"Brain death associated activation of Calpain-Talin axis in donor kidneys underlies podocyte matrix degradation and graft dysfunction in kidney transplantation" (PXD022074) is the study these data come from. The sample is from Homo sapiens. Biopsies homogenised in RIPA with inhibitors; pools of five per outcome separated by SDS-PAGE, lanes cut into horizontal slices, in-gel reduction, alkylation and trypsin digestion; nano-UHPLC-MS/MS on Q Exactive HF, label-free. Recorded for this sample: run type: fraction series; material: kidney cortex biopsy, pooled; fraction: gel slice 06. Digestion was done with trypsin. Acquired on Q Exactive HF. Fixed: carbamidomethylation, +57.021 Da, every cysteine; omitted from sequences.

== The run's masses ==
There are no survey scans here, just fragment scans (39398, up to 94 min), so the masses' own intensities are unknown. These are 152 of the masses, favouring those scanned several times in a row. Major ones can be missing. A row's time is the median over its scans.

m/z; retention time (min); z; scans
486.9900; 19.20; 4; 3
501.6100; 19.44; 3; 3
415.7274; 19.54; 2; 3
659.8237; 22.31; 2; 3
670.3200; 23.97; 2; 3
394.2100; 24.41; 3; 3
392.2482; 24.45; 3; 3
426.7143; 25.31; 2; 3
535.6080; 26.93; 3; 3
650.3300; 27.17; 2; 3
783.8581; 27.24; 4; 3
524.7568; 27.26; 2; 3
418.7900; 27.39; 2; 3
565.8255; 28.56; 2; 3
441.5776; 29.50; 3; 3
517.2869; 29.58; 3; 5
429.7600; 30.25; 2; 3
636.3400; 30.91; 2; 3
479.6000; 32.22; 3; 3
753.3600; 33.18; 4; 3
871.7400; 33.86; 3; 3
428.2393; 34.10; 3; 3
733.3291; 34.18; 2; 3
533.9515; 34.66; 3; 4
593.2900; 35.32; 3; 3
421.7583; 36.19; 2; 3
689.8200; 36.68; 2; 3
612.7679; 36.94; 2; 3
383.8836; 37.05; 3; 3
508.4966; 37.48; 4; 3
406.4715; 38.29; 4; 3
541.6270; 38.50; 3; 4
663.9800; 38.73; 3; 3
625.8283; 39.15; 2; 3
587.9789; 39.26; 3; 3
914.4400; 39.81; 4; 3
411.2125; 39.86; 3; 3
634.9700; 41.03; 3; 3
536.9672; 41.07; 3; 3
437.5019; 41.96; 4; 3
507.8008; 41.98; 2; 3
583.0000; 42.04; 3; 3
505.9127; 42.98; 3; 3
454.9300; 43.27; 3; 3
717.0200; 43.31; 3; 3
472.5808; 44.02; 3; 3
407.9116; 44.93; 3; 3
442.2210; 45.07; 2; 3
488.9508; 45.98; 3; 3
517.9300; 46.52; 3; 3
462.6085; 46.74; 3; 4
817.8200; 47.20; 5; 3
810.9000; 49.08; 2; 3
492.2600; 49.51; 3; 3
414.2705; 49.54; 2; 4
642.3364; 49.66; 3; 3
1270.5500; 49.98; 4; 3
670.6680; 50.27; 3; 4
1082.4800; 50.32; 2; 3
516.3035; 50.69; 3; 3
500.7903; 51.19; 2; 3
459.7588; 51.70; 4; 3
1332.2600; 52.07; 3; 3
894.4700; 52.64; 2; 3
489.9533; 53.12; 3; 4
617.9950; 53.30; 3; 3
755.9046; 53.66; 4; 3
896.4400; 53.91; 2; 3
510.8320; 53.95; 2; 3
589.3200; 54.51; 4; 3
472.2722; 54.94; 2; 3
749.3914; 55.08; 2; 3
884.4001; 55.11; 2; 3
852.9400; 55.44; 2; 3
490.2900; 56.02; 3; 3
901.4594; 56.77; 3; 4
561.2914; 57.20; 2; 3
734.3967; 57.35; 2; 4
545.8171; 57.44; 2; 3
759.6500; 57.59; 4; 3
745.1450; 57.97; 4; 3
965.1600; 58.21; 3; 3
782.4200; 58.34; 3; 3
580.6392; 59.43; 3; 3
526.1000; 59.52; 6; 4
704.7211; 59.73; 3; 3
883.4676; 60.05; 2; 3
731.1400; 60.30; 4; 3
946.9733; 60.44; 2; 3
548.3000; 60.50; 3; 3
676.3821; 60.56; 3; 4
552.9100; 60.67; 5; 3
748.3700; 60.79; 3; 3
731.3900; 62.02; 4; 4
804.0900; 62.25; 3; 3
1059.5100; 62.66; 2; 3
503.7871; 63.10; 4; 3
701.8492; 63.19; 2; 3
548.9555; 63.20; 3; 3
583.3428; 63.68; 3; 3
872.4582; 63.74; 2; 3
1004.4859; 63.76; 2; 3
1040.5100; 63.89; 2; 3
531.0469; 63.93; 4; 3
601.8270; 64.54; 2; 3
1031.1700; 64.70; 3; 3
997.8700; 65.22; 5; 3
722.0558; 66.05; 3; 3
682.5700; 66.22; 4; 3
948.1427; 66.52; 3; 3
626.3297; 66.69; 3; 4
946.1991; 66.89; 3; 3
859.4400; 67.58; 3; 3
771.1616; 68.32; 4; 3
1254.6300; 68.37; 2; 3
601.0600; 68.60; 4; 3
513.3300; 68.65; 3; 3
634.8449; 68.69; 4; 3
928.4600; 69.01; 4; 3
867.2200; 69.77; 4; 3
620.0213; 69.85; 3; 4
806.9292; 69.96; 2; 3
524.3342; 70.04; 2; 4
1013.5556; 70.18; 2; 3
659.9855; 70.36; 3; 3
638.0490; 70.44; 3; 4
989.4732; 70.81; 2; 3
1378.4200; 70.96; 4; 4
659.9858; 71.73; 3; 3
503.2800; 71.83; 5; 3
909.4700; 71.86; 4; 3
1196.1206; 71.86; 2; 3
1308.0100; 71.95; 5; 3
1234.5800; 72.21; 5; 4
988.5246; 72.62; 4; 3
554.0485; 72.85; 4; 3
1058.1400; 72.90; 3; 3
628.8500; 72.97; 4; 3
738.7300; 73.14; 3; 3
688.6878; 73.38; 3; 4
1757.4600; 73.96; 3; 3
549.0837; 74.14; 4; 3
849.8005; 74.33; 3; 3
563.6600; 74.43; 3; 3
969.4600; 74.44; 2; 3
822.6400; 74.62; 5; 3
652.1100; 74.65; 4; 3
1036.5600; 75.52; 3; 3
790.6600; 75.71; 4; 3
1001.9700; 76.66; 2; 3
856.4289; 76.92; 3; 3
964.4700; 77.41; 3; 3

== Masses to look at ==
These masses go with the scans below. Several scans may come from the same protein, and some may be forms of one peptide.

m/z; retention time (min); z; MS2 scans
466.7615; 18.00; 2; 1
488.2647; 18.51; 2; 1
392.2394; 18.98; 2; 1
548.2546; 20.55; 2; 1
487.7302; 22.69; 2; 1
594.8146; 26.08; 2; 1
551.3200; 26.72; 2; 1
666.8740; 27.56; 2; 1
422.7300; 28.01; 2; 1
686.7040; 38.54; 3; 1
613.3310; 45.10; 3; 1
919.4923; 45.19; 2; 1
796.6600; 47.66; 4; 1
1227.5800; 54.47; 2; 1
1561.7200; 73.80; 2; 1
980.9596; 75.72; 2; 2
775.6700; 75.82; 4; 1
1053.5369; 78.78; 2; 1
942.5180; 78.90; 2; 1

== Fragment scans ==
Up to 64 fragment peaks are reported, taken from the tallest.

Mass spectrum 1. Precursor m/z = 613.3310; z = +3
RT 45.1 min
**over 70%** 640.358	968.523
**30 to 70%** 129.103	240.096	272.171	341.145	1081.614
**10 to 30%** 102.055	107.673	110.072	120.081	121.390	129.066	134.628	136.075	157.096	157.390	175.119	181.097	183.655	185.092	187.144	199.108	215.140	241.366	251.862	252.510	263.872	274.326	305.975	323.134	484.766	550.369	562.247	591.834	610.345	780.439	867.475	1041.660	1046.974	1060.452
First choice: EQTLSPTITSGLHNIAR, very strong
Source protein: Protein transport protein Sec31A (SEC31A, O94979)
Ions assigned: 102.055 = a1+, 110.072 = imm H, 157.096 = internal SP-CO, 175.119 = y1+, 181.097 = internal PT-H2O, 185.092 = internal SP, 187.144 = internal TL-CO, 199.108 = internal PT, 215.140 = internal TL, 240.096 = b2-H2O+, 341.145 = b3-H2O+, 484.766 = y9++, 591.834 = y11++, 610.345 = y5+, 640.358 = y12++, 780.439 = y7+, 867.475 = y8+, 968.523 = y9+, 1081.614 = y10+

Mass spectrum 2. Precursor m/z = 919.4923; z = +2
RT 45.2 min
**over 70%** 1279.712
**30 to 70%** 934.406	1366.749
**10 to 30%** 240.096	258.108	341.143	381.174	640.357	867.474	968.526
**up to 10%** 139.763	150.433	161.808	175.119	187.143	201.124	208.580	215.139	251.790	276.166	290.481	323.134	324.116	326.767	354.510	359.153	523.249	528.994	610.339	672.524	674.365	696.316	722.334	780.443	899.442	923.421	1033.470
Same neutral mass as scan 1, at another charge and at about the same time. The peaks in common include scan 1's y1+, y5+, y7+, y8+, y9+ and y12++.
First choice: EQTLSPTITSGLHNIAR, very strong
Source protein: Protein transport protein Sec31A (SEC31A, O94979)
Ions assigned: 175.119 = y1+, 187.143 = internal TL-CO, 201.124 = internal LS, 215.139 = internal TL, 240.096 = b2-H2O+, 258.108 = b2+, 341.143 = b3-H2O+, 359.153 = b3+, 610.339 = y5+, 640.357 = y12++, 780.443 = y7+, 867.474 = y8+, 968.526 = y9+, 1279.712 = y12+, 1366.749 = y13+

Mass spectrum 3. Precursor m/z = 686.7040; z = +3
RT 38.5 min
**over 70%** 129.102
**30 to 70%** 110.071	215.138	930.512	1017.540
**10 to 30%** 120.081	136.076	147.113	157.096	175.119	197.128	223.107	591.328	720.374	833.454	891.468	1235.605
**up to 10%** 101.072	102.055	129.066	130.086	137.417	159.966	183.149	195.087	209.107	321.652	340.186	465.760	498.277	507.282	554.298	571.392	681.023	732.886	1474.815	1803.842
First choice: EIKDAKEQVSPLETTLEK, strong
Source protein: DNA repair protein RAD50 (RAD50, Q92878)
Ions assigned: 101.072 = imm Q, 102.055 = a1+, 129.102 = y1-H2O+, 130.086 = y1-NH3+, 147.113 = y1+, 215.138 = a2+, 340.186 = internal PLE, 465.760 = y8++, 591.328 = y5+, 681.023 = prec-NH3+++, 720.374 = y6+, 833.454 = y7+, 930.512 = y8+, 1017.540 = y9+

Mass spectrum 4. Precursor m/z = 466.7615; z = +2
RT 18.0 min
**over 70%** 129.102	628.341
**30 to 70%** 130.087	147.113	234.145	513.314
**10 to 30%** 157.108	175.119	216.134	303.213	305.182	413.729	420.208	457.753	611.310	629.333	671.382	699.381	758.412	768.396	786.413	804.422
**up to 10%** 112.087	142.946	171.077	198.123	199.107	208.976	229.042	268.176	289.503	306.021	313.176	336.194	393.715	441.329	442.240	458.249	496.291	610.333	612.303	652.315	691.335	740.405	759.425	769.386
First choice: RKLDDASK, very strong
Source protein: Protein transport protein Sec31A (SEC31A, O94979)
Ions assigned: 112.087 = imm R-NH3, 129.102 = y1-H2O+, 130.087 = y1-NH3+, 147.113 = y1+, 216.134 = y2-H2O+, 234.145 = y2+, 268.176 = b2-NH3+, 305.182 = y3+, 420.208 = y4+, 457.753 = prec-H2O++, 458.249 = prec-NH3++, 496.291 = b4-NH3+, 513.314 = b4+, 610.333 = b5-H2O+, 611.310 = b5-NH3+, 628.341 = b5+, 671.382 = a6+, 699.381 = b6+, 758.412 = a7+, 768.396 = b7-H2O+, 769.386 = b7-NH3+, 786.413 = b7+

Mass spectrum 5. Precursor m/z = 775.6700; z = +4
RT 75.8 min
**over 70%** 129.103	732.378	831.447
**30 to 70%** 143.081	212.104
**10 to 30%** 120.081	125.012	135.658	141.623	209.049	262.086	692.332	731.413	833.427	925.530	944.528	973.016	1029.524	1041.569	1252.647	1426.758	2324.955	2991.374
First choice: AKLAEVLEAVMPHLDQTPNPLVSSVFHR isolated at M+1, weak
Source protein: Ubiquitin conjugation factor E4 A (UBE4A, Q14139), if the peptide is right
Ions assigned: 120.081 = imm F, 212.104 = internal PN, 692.332 = internal PHLDQT, 732.378 = y6+, 831.447 = y7+, 925.530 = b9+, 944.528 = y8+, 1029.524 = b19++, 1041.569 = y9+

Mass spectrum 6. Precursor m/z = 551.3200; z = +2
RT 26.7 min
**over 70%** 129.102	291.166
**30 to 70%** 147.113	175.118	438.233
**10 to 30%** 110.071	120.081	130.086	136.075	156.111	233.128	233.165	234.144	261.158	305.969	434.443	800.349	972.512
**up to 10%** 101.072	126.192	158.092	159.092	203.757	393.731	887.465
First choice: none found

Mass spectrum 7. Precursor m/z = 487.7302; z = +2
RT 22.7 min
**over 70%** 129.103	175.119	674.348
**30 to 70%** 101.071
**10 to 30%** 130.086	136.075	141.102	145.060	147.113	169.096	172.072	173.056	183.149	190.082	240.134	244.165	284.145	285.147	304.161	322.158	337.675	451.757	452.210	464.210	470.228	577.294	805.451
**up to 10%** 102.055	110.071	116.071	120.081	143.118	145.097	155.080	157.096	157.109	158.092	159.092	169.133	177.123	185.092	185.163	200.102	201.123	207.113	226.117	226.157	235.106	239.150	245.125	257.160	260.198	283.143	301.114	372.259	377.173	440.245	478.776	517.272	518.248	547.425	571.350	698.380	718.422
First choice: DGQPISSDR, very strong
Source protein: Papilin (PAPLN, O95428)
Ions assigned: 101.071 = imm Q, 145.060 = a2+, 157.109 = y1-H2O+, 158.092 = y1-NH3+, 173.056 = b2+, 175.119 = y1+, 301.114 = b3+, 337.675 = y6++, 377.173 = y3+, 464.210 = y4+, 577.294 = y5+, 674.348 = y6+

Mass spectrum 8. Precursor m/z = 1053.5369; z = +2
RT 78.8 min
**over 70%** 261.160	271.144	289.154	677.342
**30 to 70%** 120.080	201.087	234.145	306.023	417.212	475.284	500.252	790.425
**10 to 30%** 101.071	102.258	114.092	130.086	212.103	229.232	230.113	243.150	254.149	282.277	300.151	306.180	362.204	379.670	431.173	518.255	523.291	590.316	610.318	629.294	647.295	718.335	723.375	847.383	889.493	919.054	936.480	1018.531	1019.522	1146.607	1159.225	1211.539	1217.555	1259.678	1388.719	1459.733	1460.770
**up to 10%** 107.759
First choice: (ac)-VFQTEAELQEVISDLQSK, strong
Source protein: DNA repair protein RAD50 (RAD50, Q92878)
Ions assigned: 101.071 = imm Q, 114.092 = a1+, 120.080 = imm F, 130.086 = y1-NH3+, 201.087 = internal EA, 212.103 = internal QT-H2O, 230.113 = internal QT, 234.145 = y2+, 261.160 = a2+, 271.144 = b2-H2O+, 289.154 = b2+, 362.204 = y3+, 417.212 = b3+, 431.173 = internal TEAE, 475.284 = y4+, 500.252 = b4-H2O+, 518.255 = b4+, 590.316 = y5+, 629.294 = b5-H2O+, 647.295 = b5+, 677.342 = y6+, 718.335 = b6+, 790.425 = y7+, 847.383 = b7+, 889.493 = y8+, 1018.531 = y9+, 1146.607 = y10+, 1217.555 = b10+, 1259.678 = y11+, 1388.719 = y12+, 1459.733 = y13+

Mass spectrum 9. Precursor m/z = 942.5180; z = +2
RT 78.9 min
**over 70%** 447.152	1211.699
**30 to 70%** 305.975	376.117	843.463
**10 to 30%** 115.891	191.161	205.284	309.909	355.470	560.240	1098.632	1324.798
First choice: (ac)-M(ox)ADAIILAIAGGQELLAR, weak
Source protein: Protein transport protein Sec31A (SEC31A, O94979), if the peptide is right
Ions assigned: 376.117 = b3+, 447.152 = b4+, 560.240 = b5+, 843.463 = y8+, 1098.632 = y11+, 1211.699 = y12+, 1324.798 = y13+

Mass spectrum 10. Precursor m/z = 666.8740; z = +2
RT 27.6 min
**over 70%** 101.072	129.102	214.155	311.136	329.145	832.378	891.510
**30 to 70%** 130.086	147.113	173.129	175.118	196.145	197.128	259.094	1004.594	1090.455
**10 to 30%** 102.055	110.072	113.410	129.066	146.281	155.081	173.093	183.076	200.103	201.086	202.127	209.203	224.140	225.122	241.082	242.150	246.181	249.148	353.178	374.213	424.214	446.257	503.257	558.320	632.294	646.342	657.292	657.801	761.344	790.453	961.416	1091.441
First choice: EAQLTSSKEIVK, very strong
Source protein: DNA repair protein RAD50 (RAD50, Q92878)
Ions assigned: 101.072 = imm Q, 102.055 = a1+, 129.102 = y1-H2O+, 130.086 = y1-NH3+, 147.113 = y1+, 173.093 = a2+, 183.076 = b2-H2O+, 201.086 = b2+, 246.181 = y2+, 311.136 = b3-H2O+, 329.145 = b3+, 424.214 = b4-H2O+, 446.257 = y8++, 558.320 = y10-NH3++, 790.453 = y7+, 891.510 = y8+, 1004.594 = y9+
Looks chimeric with: QLEEAEEEAQR [z=2] - 175.118 = y1+, 242.150 = b2+, 374.213 = y3+, 503.257 = y4+, 632.294 = y5+, 761.344 = y6+, 832.378 = y7+, 961.416 = y8+, 1090.455 = y9+

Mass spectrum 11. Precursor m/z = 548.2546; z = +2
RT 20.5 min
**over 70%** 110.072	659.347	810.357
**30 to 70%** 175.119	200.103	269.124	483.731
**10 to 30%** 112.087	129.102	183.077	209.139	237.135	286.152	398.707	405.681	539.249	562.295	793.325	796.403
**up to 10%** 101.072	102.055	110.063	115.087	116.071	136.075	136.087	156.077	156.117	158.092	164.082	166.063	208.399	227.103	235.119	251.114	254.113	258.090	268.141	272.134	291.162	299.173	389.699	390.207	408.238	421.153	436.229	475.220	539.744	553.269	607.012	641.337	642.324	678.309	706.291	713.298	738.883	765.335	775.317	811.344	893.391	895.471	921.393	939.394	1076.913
First choice: ERPCYSQR, very strong
Source protein: Papilin (PAPLN, O95428)
Ions assigned: 101.072 = imm Q, 102.055 = a1+, 112.087 = imm R-NH3, 136.075 = imm Y, 158.092 = y1-NH3+, 175.119 = y1+, 258.090 = internal PC, 268.141 = b2-H2O+, 269.124 = b2-NH3+, 286.152 = b2+, 390.207 = y3+, 405.681 = y6++, 421.153 = internal PCY, 475.220 = y7-NH3++, 483.731 = y7++, 539.249 = prec-H2O++, 539.744 = prec-NH3++, 553.269 = y4+, 706.291 = b5+, 713.298 = y5+, 765.335 = a6+, 775.317 = b6-H2O+, 793.325 = b6+, 810.357 = y6+, 893.391 = a7+, 921.393 = b7+
Looks chimeric with: AQVHPSSVNR [z=2] - 200.103 = b2+, 299.173 = b3+, 436.229 = b4+, 562.295 = y5+, 659.347 = y6+, 796.403 = y7+, 895.471 = y8+

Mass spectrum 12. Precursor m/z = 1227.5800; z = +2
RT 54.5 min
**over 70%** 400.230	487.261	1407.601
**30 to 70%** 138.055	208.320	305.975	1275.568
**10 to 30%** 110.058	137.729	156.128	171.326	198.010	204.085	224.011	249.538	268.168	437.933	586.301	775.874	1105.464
First choice: not identified

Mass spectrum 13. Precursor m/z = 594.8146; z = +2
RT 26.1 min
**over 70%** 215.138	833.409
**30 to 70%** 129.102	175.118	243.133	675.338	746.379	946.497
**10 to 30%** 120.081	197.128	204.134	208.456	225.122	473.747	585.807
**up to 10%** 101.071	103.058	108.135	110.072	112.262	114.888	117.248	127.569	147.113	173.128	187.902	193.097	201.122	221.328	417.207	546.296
First choice: ELLSAEENKR, very strong
Source protein: SAFB-like transcription modulator (SLTM, Q9NWH9)
Ions assigned: 173.128 = internal LS-CO, 175.118 = y1+, 201.122 = internal LS, 215.138 = a2+, 225.122 = b2-H2O+, 243.133 = b2+, 417.207 = y7++, 473.747 = y8++, 546.296 = y4+, 585.807 = prec-H2O++, 675.338 = y5+, 746.379 = y6+, 833.409 = y7+, 946.497 = y8+

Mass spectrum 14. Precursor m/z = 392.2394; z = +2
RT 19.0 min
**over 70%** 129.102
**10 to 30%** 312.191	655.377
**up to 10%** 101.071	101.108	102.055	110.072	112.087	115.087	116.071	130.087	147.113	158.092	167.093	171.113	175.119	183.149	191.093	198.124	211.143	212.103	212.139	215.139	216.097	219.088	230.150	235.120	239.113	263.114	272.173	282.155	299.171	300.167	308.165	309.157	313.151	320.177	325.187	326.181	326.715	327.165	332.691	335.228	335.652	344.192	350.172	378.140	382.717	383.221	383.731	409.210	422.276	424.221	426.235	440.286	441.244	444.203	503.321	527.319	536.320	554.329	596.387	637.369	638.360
First choice: KTPAAPAK, strong
Source protein: Gamma-aminobutyric acid receptor subunit alpha-3 (GABRA3, P34903)
Ions assigned: 101.108 = a1+, 129.102 = y1-H2O+, 130.087 = y1-NH3+, 147.113 = y1+, 212.139 = b2-H2O+, 230.150 = b2+, 383.731 = prec-NH3++, 554.329 = y6+, 637.369 = b7+, 655.377 = y7+

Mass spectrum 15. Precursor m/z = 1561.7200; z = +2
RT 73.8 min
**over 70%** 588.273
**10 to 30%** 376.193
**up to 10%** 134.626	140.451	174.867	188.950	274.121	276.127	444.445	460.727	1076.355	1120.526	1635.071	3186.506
First choice: LCYFTLPFGESQVAICDGNFTIPDNSR isolated at M+1, weak or LCYFTLPFGESQ(deam)VAICDGNFTIPDNSR, very weak
The 1 Da shift has two readings: isotope or deamidation.
Source protein: AP2-associated protein kinase 1 (AAK1, Q2M2I8), if the peptide is right
Ions assigned, assuming the first: 274.121 = b2+, 376.193 = y3+, 588.273 = y5+, 1120.526 = y10+

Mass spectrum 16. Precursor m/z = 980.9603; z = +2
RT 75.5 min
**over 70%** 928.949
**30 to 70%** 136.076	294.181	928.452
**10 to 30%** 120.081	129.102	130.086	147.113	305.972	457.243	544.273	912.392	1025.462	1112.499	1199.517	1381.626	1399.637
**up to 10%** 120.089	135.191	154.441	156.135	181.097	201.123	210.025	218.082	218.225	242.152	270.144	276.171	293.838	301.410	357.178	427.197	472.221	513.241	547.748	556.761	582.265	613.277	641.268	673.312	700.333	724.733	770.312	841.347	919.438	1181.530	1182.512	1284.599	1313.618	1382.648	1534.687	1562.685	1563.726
First choice: unknown

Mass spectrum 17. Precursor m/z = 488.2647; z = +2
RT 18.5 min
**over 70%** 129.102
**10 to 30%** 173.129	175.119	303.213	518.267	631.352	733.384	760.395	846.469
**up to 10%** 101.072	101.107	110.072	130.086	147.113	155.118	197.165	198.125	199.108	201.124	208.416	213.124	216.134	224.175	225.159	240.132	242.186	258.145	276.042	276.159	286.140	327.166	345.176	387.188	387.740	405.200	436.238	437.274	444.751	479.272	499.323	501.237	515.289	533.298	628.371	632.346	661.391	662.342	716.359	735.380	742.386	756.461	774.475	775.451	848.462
First choice: SKEINQTR, very strong
Source protein: DNA repair protein RAD50 (RAD50, Q92878)
Ions assigned: 101.072 = imm Q, 101.107 = imm K, 175.119 = y1+, 198.125 = b2-H2O+, 199.108 = b2-NH3+, 216.134 = b2+, 327.166 = b3-H2O+, 345.176 = b3+, 436.238 = y7-NH3++, 444.751 = y7++, 501.237 = y4-NH3+, 518.267 = y4+, 631.352 = y5+, 742.386 = y6-H2O+, 760.395 = y6+

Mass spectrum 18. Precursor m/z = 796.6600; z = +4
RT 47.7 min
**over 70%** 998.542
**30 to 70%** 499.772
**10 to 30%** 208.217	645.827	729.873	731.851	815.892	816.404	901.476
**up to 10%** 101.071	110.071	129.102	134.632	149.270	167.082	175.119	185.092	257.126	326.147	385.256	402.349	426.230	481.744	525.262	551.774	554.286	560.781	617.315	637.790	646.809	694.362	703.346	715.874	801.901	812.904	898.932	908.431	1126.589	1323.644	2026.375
First choice: GDPRGDQGTHLSALGPAPSLQQPPYQQPLR isolated at M+2, strong
Source protein: Papilin (PAPLN, O95428)
Ions assigned: 101.071 = imm Q, 110.071 = imm H, 167.082 = internal PS-H2O, 175.119 = y1+, 185.092 = internal PS, 257.126 = internal QQ, 385.256 = y3+, 426.230 = internal PSLQ, 499.772 = y8++, 637.790 = b13-H2O++, 646.809 = b13++, 703.346 = b14++, 731.851 = b15++, 815.892 = b17++, 898.932 = b19-H2O++, 901.476 = y7+, 998.542 = y8+, 1126.589 = y9+

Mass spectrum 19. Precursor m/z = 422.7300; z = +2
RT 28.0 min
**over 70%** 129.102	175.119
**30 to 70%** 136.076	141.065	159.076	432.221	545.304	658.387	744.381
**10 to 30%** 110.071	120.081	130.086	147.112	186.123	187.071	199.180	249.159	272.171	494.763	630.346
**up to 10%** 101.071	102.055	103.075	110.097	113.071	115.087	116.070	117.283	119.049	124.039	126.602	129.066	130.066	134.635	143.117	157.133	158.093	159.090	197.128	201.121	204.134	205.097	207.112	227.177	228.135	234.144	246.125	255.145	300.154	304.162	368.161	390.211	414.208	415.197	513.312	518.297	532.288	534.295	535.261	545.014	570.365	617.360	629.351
First choice: GELIQER, very strong
Source protein: Phosphatidate phosphatase LPIN2 (LPIN2, Q92539)
Ions assigned: 101.071 = imm Q, 102.055 = imm E, 158.093 = y1-NH3+, 159.076 = a2+, 175.119 = y1+, 187.071 = b2+, 300.154 = b3+, 304.162 = y2+, 414.208 = y3-H2O+, 415.197 = y3-NH3+, 432.221 = y3+, 545.304 = y4+, 658.387 = y5+

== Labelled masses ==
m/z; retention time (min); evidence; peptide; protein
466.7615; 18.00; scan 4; RKLDDASK; SEC31A
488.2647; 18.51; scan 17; SKEINQTR; RAD50
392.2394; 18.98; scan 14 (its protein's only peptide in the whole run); KTPAAPAK; GABRA3 (rests on one peptide)
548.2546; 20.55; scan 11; ERPCYSQR; PAPLN
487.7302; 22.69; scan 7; DGQPISSDR; PAPLN
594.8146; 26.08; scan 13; ELLSAEENKR; SLTM
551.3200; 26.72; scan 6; unlabelled; -
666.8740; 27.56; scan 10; EAQLTSSKEIVK; RAD50
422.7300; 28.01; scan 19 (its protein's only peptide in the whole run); GELIQER; LPIN2 (rests on one peptide)
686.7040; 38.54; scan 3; EIKDAKEQVSPLETTLEK; RAD50
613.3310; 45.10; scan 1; EQTLSPTITSGLHNIAR; SEC31A
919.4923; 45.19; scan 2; EQTLSPTITSGLHNIAR; SEC31A
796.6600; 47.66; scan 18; GDPRGDQGTHLSALGPAPSLQQPPYQQPLR isolated at M+2; PAPLN
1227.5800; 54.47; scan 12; unlabelled; -
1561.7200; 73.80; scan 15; LCYFTLPFGESQVAICDGNFTIPDNSR isolated at M+1 (only a guess); AAK1, if the peptide is right
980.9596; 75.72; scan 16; unlabelled; -
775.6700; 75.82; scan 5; AKLAEVLEAVMPHLDQTPNPLVSSVFHR isolated at M+1 (uncertain); UBE4A, if the peptide is right
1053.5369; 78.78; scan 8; (ac)-VFQTEAELQEVISDLQSK; RAD50
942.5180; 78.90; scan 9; (ac)-M(ox)ADAIILAIAGGQELLAR (only a guess); SEC31A, if the peptide is right

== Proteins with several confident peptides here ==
- Scans 1, 2 and 4: 2 peptides of Protein transport protein Sec31A (SEC31A, O94979). These scans cover residues 1141-1148 and 1159-1175 of its 1220 residues. Scan 9 may belong here too.
- Scans 3, 8, 10 and 17: 4 peptides of DNA repair protein RAD50 (RAD50, Q92878). These scans cover residues 231-242, 584-591, 687-704 and 904-921 of its 1312 residues.
- Scans 7, 11 and 18: 3 peptides of Papilin (PAPLN, O95428). These scans cover residues 50-57, 593-622 and 946-954 of its 1278 residues.